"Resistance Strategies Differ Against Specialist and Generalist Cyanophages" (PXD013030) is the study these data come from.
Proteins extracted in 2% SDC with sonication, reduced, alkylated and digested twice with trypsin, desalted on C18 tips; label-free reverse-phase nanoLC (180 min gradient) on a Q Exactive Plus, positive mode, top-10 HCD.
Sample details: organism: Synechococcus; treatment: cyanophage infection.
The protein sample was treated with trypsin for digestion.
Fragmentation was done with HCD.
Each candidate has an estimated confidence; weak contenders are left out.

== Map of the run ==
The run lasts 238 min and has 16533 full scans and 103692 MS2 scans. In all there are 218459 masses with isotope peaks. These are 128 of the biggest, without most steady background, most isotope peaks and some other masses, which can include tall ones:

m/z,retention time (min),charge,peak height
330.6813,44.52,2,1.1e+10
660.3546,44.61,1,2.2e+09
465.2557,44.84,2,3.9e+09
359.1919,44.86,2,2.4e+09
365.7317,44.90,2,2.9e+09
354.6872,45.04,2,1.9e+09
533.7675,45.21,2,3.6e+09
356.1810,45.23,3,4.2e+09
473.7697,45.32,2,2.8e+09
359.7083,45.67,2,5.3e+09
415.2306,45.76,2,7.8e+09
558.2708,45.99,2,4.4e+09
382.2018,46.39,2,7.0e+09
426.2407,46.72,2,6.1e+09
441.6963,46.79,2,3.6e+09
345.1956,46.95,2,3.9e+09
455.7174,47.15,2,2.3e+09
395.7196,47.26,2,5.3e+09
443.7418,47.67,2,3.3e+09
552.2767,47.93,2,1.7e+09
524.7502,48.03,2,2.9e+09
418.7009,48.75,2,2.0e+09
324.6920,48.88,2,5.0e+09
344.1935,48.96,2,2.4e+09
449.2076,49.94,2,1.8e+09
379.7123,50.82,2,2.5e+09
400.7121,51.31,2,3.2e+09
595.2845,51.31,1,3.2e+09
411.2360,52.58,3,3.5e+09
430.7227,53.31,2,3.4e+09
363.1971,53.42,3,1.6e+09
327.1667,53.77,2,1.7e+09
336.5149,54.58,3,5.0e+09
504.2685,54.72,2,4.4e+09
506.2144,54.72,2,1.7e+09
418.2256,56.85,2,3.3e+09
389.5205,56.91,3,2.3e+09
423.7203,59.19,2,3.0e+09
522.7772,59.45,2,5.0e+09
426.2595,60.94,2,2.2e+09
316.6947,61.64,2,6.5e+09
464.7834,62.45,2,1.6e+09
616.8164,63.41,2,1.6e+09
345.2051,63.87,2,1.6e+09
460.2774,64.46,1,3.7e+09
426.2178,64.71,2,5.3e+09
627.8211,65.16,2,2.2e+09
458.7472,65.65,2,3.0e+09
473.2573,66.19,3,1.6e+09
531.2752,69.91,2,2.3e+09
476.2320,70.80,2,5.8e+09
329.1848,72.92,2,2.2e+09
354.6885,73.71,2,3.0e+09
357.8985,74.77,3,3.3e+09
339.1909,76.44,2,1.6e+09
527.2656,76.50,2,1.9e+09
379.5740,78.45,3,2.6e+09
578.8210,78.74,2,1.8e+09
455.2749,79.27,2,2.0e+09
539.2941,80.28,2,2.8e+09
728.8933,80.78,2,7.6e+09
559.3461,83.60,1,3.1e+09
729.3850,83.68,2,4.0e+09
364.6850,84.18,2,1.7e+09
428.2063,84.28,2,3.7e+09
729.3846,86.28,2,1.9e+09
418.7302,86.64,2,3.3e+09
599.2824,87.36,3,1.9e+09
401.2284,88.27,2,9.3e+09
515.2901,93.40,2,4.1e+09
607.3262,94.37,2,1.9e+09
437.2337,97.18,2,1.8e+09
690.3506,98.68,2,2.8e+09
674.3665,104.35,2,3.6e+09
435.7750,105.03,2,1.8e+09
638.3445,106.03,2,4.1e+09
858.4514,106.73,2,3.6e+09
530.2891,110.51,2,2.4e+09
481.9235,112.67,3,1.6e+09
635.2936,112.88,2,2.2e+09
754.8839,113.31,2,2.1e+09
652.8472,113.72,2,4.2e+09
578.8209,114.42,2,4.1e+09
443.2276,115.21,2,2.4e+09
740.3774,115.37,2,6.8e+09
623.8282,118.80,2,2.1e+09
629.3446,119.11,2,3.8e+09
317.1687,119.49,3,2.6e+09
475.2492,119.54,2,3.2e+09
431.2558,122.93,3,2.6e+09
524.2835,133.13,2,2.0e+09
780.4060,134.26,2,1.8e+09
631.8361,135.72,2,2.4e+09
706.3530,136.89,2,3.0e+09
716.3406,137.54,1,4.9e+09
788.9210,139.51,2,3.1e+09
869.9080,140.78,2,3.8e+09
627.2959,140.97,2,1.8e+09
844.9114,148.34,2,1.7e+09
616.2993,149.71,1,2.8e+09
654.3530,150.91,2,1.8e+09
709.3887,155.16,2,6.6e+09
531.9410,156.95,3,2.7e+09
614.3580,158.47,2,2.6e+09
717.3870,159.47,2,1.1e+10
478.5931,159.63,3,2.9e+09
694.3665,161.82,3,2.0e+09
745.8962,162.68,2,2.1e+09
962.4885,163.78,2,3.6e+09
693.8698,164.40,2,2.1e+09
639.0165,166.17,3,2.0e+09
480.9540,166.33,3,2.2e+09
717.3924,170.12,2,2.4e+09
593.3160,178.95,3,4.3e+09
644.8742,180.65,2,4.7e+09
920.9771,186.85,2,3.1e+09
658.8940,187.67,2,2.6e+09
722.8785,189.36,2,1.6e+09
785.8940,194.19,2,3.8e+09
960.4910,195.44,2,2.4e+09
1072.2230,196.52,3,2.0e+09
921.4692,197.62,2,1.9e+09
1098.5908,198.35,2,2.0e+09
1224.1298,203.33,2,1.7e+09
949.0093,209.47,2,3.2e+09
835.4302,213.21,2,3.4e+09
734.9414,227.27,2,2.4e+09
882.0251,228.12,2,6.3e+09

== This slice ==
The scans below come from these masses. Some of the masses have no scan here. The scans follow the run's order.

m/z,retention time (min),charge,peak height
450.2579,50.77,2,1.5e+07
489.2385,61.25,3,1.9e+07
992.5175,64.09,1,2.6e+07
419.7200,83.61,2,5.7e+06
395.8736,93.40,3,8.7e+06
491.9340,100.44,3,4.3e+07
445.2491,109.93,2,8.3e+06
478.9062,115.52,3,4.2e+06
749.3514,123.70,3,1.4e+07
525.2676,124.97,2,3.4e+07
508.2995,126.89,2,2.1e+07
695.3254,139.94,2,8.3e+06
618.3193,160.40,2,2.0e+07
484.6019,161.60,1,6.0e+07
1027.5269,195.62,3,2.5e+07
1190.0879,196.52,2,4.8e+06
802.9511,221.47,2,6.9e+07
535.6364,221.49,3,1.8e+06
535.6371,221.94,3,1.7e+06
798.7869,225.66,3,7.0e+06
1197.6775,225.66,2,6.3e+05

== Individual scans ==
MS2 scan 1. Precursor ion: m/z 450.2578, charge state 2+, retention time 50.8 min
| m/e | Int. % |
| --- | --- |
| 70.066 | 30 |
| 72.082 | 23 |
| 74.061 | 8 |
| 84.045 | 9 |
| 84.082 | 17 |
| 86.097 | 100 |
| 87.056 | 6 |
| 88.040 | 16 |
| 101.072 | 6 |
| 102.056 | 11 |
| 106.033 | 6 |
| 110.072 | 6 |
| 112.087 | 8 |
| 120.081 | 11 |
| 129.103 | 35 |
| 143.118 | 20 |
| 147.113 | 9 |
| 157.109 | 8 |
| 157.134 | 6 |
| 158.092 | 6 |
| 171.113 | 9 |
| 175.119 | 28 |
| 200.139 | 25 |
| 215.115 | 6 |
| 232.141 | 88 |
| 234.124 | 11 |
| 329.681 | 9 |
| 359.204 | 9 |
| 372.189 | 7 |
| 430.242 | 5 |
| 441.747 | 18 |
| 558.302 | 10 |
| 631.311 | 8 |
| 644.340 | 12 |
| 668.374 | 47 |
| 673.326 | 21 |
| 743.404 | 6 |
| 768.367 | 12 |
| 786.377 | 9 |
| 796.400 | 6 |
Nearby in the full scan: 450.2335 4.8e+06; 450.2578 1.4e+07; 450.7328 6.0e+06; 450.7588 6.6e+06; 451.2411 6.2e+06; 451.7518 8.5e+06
Annotated peaks:
imm(P) 70.066
imm(V) 72.082
imm(L/I) 86.097
imm(D) 88.040
imm(R-NH3) 112.087
y1-H2O 157.109
y1-NH3 158.092
y1 175.119
y2-NH3 215.115
y2 232.141
precursor-NH3 2+ 441.747
y6 644.340
b6 668.374
y7 743.404
Match: RVPLSDGR
Posterior probability: 98%

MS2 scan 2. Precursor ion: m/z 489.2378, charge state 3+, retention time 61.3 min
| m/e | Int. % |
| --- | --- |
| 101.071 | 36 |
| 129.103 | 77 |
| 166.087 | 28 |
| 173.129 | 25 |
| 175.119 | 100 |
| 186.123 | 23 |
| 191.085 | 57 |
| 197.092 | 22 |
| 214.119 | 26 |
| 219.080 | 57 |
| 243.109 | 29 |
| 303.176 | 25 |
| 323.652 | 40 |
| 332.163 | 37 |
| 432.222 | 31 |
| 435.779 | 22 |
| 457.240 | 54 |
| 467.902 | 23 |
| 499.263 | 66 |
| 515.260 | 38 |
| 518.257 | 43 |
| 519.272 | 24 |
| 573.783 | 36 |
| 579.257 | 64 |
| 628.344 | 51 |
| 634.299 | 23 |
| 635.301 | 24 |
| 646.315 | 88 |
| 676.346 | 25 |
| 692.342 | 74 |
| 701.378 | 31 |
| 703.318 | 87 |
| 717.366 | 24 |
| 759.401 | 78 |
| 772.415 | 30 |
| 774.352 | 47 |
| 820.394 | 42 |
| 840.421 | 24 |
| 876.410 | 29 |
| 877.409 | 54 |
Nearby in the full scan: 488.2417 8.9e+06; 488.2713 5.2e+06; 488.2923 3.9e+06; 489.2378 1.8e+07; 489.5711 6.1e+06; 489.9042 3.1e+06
Annotated peaks:
imm(Q) 101.071
y1 175.119
y2 303.176
b5 2+ 323.652
y3 432.222
precursor-CH4SO 3+ 467.902
b4 499.263
y4-CH4SO 515.260
y4 579.257
y5-CH4SO 628.344
y5 692.342
b6 703.318
b7 774.352
y7 820.394
Match: RLNDM[Oxidation]GALM[Oxidation]EQR
Posterior probability: 99%
Another precursor seems to contribute: M[Oxidation]ALQEVDR (2+, m/z 489.24): b2 219.080, b3 332.163, y4 518.257, y5 646.315, y6 759.401

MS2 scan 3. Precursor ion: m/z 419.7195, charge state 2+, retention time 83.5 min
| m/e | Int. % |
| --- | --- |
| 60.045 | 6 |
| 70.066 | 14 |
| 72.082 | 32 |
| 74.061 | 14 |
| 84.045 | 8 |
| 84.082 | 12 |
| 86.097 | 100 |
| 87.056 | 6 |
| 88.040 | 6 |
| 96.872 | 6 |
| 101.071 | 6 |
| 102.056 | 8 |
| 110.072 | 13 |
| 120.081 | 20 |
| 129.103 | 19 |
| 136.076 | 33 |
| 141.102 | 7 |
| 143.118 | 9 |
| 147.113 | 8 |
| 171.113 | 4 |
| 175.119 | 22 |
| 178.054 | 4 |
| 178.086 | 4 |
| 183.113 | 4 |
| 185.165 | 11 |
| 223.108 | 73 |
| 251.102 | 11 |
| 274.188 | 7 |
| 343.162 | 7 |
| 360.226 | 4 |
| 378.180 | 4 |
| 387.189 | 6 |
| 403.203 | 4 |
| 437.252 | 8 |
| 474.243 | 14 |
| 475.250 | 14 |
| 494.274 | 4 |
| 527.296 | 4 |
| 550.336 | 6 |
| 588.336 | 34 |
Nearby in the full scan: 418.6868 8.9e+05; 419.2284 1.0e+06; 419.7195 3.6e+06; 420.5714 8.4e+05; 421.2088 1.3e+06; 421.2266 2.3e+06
Annotated peaks:
a1 60.045
imm(V) 72.082
imm(K-NH3) 84.082
imm(L/I) 86.097
imm(N) 87.056
imm(D) 88.040
y1-H2O 129.103
imm(Y) 136.076
y1 147.113
a2 223.108
b2 251.102
internal LDN 343.162
y3 360.226
y4 475.250
y5 588.336
Match: SYLDNVK
Posterior probability: 95%

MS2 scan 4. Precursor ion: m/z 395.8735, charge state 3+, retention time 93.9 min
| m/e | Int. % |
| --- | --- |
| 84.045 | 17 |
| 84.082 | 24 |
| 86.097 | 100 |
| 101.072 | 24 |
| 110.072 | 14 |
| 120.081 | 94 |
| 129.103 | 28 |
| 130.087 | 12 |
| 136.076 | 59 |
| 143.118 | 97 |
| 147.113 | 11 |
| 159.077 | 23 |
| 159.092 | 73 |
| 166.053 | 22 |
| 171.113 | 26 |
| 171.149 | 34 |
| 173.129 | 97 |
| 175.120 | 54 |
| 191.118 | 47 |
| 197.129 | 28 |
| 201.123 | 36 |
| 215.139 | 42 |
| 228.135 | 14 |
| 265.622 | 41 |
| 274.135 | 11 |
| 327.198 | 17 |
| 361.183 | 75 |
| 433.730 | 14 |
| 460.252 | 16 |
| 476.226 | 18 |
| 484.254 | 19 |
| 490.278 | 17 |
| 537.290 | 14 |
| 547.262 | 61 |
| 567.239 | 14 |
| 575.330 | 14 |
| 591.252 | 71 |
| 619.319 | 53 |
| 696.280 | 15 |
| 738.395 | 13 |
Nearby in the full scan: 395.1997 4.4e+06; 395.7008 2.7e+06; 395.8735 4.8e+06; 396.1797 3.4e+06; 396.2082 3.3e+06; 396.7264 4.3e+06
Annotated peaks:
imm(K-NH3) 84.082
imm(F) 120.081
y1-H2O 129.103
y1-NH3 130.087
imm(Y) 136.076
y1 147.113
imm(W) 159.092
a2 191.118
y5-NH3 2+ 361.183
y7 2+ 433.730
y8 2+ 484.254
y4 575.330
y5 738.395
Match: AFTGAYWNKK
Posterior probability: 99%

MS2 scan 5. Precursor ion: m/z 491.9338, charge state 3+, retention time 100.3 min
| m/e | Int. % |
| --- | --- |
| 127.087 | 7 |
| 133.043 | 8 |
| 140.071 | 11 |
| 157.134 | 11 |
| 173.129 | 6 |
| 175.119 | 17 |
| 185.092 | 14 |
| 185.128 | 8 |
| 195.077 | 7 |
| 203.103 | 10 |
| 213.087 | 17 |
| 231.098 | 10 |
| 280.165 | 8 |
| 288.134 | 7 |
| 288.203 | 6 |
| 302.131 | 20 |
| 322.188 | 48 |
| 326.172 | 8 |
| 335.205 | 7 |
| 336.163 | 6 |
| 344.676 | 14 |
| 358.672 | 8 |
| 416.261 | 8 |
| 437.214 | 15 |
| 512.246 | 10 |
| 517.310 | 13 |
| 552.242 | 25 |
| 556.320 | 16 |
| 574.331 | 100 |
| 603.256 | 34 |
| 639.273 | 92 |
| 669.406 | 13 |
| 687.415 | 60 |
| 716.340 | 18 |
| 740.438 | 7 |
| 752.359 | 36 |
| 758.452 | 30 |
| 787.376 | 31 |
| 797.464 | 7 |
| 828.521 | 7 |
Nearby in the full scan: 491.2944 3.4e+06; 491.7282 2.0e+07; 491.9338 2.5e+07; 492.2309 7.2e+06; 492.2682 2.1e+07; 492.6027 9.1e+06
Annotated peaks:
imm(C(cam)) 133.043
internal LA-CO 157.134
y1 175.119
internal LA 185.128
y2 288.203
b4 2+ 302.131
y6-H2O 2+ 335.205
b5 2+ 358.672
y3 416.261
y4 517.310
y5-H2O 556.320
y5 574.331
b4 603.256
y6-H2O 669.406
y6 687.415
b5 716.340
y7-H2O 740.438
y7 758.452
b6 787.376
Match: [Carbamidomethyl]-KEQC[Carbamidomethyl]LALGTQLR
Posterior probability: 35%
Next best: K[Carbamidomethyl]EQC[Carbamidomethyl]LALGTQLR (prob. 35%); KE[Carbamidomethyl]QC[Carbamidomethyl]LALGTQLR (prob. 5%); something else (prob. 25%)
The site of the modification is ambiguous.

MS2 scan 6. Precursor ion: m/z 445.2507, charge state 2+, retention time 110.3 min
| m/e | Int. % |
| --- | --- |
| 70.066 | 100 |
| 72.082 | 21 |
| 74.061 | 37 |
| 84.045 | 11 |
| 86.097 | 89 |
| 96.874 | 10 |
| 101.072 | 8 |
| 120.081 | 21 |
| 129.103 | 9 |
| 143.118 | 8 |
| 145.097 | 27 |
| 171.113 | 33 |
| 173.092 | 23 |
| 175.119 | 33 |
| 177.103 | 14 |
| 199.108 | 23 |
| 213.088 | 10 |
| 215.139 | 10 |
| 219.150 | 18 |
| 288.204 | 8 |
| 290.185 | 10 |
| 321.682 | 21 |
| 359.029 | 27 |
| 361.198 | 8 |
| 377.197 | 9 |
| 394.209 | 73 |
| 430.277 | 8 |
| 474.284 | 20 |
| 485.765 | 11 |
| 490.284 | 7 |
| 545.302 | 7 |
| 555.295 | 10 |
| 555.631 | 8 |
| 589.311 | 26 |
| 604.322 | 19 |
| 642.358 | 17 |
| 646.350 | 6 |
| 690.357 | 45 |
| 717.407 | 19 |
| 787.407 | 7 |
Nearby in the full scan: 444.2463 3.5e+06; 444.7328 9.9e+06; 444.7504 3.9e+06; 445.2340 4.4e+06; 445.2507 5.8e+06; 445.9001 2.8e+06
Annotated peaks:
a1 74.061
imm(L/I) 86.097
a2 145.097
b2 173.092
y1 175.119
y3 377.197
y4 490.284
y5 604.322
y6 717.407
Match: TALNLAMR
Posterior probability: 99%

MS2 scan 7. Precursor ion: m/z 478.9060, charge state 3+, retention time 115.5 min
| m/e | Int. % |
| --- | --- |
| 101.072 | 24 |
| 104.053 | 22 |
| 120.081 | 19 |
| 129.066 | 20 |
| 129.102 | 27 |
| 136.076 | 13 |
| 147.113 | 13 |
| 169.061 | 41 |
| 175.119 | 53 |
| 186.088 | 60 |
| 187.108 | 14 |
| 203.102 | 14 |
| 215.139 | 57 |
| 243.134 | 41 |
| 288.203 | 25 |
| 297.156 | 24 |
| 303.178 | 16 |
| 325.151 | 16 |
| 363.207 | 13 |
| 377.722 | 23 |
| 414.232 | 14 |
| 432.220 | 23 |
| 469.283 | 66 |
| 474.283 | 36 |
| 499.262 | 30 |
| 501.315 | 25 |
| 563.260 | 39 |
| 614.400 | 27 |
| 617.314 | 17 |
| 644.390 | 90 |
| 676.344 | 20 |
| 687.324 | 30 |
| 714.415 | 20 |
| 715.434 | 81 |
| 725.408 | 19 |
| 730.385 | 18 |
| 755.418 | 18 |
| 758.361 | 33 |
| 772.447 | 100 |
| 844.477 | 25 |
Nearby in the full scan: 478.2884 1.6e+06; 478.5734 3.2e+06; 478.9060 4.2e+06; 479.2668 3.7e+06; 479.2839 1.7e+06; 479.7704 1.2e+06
Annotated peaks:
imm(Q) 101.072
imm(M) 104.053
y1 175.119
y2 303.178
y3 432.220
b4 499.262
y4 563.260
y5 676.344
b6 687.324
b7 758.361
Match: RLNDMGALMEQR as its M+1 isotope
Posterior probability: 99%

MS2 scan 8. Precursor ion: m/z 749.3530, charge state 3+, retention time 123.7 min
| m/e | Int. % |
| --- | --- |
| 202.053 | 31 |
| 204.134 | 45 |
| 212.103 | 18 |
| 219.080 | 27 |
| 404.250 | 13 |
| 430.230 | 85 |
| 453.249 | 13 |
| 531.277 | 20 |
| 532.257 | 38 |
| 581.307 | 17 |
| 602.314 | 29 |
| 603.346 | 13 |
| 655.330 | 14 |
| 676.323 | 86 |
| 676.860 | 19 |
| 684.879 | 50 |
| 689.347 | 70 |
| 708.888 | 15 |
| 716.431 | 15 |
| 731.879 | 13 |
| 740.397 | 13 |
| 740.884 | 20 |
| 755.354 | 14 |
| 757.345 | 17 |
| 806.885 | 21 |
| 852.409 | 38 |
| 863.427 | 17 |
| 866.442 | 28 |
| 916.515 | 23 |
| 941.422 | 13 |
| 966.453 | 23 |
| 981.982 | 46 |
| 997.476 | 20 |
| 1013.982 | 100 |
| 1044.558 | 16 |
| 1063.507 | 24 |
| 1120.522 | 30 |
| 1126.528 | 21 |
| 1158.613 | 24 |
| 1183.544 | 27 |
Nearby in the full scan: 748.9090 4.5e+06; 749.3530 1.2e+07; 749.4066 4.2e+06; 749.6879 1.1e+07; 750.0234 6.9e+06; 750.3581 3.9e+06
Annotated peaks:
y2 204.134
internal PN 212.103
y4 430.230
y5 531.277
y10 2+ 532.257
y6 602.314
y7 689.347
y8 852.409
b7 866.442
y9 966.453
b8 997.476
y10 1063.507
y11 1120.522
b9 1126.528
b10 1183.544
Match: KFPYTTQMEGPNYSATPEGK
Posterior probability: 99%

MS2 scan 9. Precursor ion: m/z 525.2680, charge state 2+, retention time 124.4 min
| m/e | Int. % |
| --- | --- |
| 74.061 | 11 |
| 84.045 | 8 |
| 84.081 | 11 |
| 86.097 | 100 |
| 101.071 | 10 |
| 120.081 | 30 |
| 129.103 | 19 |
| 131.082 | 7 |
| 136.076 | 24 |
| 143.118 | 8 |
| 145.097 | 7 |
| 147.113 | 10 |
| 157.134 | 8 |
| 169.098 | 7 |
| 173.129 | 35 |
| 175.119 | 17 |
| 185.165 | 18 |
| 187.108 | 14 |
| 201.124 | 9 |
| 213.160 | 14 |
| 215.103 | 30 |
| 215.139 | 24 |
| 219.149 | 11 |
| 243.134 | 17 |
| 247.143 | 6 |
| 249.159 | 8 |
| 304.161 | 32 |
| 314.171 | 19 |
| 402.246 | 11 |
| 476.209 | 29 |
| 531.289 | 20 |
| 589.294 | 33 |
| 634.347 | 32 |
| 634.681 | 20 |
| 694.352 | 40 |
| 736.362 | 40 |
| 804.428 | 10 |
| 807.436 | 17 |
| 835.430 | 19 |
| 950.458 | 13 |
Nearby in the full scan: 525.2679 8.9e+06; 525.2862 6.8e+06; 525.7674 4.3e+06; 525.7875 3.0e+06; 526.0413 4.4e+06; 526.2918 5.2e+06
Annotated peaks:
imm(E-H2O) 84.045
imm(L/I) 86.097
imm(F) 120.081
y1 175.119
a2 187.108
b2 215.103
internal VF-CO 219.149
internal VF 247.143
y2 304.161
b3 314.171
y4 476.209
y5 589.294
y6 736.362
y7 835.430
y8 950.458
Match: VDVFLGDER
Posterior probability: 99%

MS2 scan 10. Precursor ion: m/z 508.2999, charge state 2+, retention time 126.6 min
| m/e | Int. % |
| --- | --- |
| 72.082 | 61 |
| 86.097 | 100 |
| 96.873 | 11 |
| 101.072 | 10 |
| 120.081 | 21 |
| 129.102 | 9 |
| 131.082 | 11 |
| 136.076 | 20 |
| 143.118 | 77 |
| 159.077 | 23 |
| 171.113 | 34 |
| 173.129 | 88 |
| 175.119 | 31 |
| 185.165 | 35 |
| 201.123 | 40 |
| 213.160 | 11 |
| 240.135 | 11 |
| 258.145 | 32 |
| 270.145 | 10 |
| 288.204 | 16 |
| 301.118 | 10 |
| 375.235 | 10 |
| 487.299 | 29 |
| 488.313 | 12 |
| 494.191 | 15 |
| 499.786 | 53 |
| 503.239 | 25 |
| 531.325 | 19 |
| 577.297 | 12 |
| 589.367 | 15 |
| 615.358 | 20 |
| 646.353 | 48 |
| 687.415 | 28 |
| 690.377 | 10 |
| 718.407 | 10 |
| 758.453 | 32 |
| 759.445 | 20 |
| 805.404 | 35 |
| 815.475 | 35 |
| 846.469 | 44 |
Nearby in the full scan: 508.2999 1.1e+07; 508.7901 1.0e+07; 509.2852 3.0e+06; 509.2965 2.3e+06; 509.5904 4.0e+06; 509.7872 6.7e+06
Annotated peaks:
imm(V) 72.082
imm(L/I) 86.097
imm(Q) 101.072
a2 131.082
b2 159.077
y1 175.119
b3-H2O 240.135
b3 258.145
y4 487.299
precursor-NH3 2+ 499.786
y6 687.415
y7 758.453
Match: SAVASLLAQR
Posterior probability: 70%
Next best: SLSLQALQR (prob. 30%)
More than one sequence is compatible with the scan.

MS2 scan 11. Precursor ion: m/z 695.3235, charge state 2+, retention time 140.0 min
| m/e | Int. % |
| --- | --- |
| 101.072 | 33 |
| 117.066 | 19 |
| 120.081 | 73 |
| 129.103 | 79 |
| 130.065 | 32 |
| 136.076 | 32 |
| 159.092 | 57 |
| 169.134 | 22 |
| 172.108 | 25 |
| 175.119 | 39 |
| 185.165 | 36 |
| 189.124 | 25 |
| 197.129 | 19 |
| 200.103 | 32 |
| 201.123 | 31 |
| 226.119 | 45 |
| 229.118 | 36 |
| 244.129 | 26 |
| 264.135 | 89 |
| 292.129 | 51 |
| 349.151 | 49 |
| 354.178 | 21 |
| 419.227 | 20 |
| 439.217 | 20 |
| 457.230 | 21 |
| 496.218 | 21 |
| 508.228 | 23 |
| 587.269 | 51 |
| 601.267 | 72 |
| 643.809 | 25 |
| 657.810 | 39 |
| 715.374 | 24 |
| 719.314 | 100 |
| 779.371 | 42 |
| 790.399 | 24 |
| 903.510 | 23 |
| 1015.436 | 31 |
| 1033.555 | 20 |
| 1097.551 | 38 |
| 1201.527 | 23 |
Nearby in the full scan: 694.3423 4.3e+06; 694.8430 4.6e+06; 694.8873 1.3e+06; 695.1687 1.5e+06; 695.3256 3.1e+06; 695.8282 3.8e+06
Annotated peaks:
imm(F) 120.081
imm(W) 159.092
y2 189.124
b2-H2O 226.119
b2 244.129
b9 2+ 508.228
b10 2+ 601.267
b11 2+ 657.810
b10 1201.527
Match: DKEGAFHTEWLG
Posterior probability: 60%
Next best: something else (prob. 40%)

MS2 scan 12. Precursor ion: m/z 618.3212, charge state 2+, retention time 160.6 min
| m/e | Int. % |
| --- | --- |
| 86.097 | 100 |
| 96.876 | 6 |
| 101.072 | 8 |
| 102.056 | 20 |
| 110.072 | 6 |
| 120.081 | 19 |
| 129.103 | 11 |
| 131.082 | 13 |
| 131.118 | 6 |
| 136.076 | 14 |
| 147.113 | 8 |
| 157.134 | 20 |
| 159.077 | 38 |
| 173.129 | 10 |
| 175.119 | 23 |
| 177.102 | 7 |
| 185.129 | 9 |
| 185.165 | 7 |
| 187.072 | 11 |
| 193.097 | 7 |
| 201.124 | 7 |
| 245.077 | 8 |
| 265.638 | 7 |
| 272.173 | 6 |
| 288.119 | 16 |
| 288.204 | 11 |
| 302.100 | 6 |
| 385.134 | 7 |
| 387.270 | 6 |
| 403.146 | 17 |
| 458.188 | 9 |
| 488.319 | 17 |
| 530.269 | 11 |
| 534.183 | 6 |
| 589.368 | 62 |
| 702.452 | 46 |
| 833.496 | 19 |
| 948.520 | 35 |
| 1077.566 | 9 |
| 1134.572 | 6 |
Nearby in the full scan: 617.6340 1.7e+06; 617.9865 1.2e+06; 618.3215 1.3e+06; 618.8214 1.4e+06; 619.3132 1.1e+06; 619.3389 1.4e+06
Annotated peaks:
imm(L/I) 86.097
imm(E) 102.056
a2 131.082
b2 159.077
internal TV-CO 173.129
y1 175.119
internal GE 187.072
internal TV 201.124
internal ED 245.077
b3 288.119
y2 288.204
internal GED 302.100
b4-H2O 385.134
y3 387.270
b4 403.146
y4 488.319
b5 534.183
y5 589.368
y6 702.452
y7 833.496
y8 948.520
y9 1077.566
Match: TGEDMLTTVLR
Posterior probability: 99%

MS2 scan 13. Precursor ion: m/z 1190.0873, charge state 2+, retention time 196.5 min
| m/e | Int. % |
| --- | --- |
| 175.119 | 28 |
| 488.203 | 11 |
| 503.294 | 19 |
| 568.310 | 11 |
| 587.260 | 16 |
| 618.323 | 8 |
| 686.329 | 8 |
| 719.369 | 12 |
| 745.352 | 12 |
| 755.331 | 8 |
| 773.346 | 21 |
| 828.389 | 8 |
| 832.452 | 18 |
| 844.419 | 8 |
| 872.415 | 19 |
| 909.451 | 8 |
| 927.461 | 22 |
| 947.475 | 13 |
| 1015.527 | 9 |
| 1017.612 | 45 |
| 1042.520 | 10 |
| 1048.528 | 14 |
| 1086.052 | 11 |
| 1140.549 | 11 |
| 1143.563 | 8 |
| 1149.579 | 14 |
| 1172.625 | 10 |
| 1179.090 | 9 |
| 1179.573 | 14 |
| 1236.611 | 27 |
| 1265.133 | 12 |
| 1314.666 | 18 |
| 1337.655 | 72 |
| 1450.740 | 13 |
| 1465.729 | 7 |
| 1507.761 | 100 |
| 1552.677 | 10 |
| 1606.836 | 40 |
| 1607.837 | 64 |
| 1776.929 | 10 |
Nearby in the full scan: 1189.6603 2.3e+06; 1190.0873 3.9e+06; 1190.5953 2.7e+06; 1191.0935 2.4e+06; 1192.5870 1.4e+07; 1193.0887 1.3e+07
Annotated peaks:
y1 175.119
y5 503.294
y6 618.323
y7 719.369
a7 745.352
b7-H2O 755.331
b7 773.346
y8 832.452
a8 844.419
b8 872.415
y9 947.475
b10 1042.520
y10 1048.528
y22 2+ 1140.549
b11 1143.563
y11 1149.579
y12 1236.611
y13 1337.655
y14 1450.740
y15 1507.761
y16 1606.836
y16 M+1 1607.837
y18 1776.929
Match: VWN[Deamidated]SDGLVGITSTTDLTDSGLAR
Posterior probability: 90%

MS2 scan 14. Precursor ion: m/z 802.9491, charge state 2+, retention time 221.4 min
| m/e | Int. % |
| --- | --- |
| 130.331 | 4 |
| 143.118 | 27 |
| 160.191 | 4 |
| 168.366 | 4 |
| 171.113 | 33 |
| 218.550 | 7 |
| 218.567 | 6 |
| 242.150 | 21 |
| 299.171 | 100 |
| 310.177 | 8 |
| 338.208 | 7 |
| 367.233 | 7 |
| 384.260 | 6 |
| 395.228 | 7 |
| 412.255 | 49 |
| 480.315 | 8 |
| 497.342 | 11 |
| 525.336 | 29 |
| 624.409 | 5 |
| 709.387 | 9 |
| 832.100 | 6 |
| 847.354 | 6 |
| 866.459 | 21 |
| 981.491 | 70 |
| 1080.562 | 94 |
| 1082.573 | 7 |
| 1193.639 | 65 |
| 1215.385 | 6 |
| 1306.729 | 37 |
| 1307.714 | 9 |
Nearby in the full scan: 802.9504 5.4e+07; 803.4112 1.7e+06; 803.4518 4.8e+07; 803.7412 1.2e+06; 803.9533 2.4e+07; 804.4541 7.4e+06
Annotated peaks:
a2 143.118
b2 171.113
internal IQ 242.150
b3 299.171
y2 310.177
a4 384.260
b4-NH3 395.228
b4 412.255
a5 497.342
b5 525.336
b6 624.409
y12-NH3 2+ 709.387
y7 866.459
y8 981.491
y9 1080.562
y10 1193.639
y11 1306.729
Match: GIQLLVDDLNTLYK
Posterior probability: 99%

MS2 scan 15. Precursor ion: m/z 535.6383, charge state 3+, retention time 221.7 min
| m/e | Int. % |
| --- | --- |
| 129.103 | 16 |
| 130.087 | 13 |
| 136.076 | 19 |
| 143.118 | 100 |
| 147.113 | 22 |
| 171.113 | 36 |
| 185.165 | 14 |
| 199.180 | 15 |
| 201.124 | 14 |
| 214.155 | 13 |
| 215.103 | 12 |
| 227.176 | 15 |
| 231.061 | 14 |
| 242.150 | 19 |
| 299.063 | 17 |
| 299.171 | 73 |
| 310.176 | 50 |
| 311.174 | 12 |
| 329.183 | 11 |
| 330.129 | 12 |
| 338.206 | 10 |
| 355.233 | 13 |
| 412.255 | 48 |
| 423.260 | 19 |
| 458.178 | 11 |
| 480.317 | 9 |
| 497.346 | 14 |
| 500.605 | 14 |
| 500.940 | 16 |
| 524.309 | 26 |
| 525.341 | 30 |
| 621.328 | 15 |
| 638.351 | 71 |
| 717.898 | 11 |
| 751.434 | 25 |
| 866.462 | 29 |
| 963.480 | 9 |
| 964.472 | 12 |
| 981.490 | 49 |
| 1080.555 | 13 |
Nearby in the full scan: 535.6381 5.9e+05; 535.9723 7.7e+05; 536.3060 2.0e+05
The same neutral mass as scan 14, at another charge and at about the same time. The peaks in common include that scan's b2, b3, b4, b5, y2, y7, y8 and y9.
Annotated peaks:
y1-H2O 129.103
y1-NH3 130.087
imm(Y) 136.076
a2 143.118
y1 147.113
b2 171.113
internal LL-CO 199.180
internal IQ-CO 214.155
internal VD 215.103
internal LL 227.176
internal DD 231.061
internal IQ 242.150
b3 299.171
y2 310.176
internal LNT-H2O 311.174
internal LNT 329.183
internal VDD 330.129
internal IQL 355.233
b4 412.255
y3 423.260
a5 497.346
y4 524.309
b5 525.341
y5-NH3 621.328
y5 638.351
y12 2+ 717.898
y6 751.434
y7 866.462
y8-H2O 963.480
y8 981.490
y9 1080.555
Match: GIQLLVDDLNTLYK
Posterior probability: 99%

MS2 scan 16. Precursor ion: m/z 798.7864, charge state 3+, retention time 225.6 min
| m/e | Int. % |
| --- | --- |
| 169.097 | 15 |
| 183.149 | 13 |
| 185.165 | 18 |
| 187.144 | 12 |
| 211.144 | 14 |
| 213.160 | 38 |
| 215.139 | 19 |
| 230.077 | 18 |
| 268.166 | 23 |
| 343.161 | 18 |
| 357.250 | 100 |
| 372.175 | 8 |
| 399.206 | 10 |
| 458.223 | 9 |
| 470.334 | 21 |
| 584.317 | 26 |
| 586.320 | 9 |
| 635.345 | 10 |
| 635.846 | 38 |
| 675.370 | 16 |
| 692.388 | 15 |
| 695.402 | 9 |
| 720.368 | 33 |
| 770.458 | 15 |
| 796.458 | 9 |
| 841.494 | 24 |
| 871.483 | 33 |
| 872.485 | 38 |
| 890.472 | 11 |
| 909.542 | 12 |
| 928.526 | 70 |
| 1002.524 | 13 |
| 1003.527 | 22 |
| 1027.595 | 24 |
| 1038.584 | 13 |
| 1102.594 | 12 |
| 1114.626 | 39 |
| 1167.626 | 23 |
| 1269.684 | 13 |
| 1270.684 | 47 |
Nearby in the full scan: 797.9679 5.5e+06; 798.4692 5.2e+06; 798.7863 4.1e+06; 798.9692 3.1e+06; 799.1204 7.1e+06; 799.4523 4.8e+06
Annotated peaks:
internal PL-CO 183.149
a2 187.144
internal PL 211.144
b2 215.139
y3 357.250
internal LEE 372.175
b4 458.223
y4 470.334
b10 2+ 584.317
b5 586.320
b12-H2O 2+ 675.370
internal PLLEEL 695.402
y6 770.458
b7 796.458
y7 841.494
b8 909.542
y8 928.526
y9 1027.595
b9 1038.584
y10 1114.626
b10 1167.626
Match: LTDQKPLLEELSVSANWLPLK
Posterior probability: 99%

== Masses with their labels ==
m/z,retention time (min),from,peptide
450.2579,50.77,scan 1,RVPLSDGR
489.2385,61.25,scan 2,RLNDM[Oxidation]GALM[Oxidation]EQR
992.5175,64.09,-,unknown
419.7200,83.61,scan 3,SYLDNVK
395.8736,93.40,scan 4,AFTGAYWNKK
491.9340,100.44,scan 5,[Carbamidomethyl]-KEQC[Carbamidomethyl]LALGTQLR (only a guess)
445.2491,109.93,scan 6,TALNLAMR
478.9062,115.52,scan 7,RLNDMGALMEQR as its M+1 isotope
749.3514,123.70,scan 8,KFPYTTQMEGPNYSATPEGK
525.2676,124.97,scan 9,VDVFLGDER
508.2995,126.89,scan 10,SAVASLLAQR (uncertain)
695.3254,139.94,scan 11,DKEGAFHTEWLG (uncertain)
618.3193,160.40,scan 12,TGEDMLTTVLR
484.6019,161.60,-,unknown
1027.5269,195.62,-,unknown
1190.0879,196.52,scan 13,VWN[Deamidated]SDGLVGITSTTDLTDSGLAR
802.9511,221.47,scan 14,GIQLLVDDLNTLYK
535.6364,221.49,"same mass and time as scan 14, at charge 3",GIQLLVDDLNTLYK
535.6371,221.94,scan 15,GIQLLVDDLNTLYK
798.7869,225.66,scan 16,LTDQKPLLEELSVSANWLPLK
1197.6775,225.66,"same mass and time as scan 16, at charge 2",LTDQKPLLEELSVSANWLPLK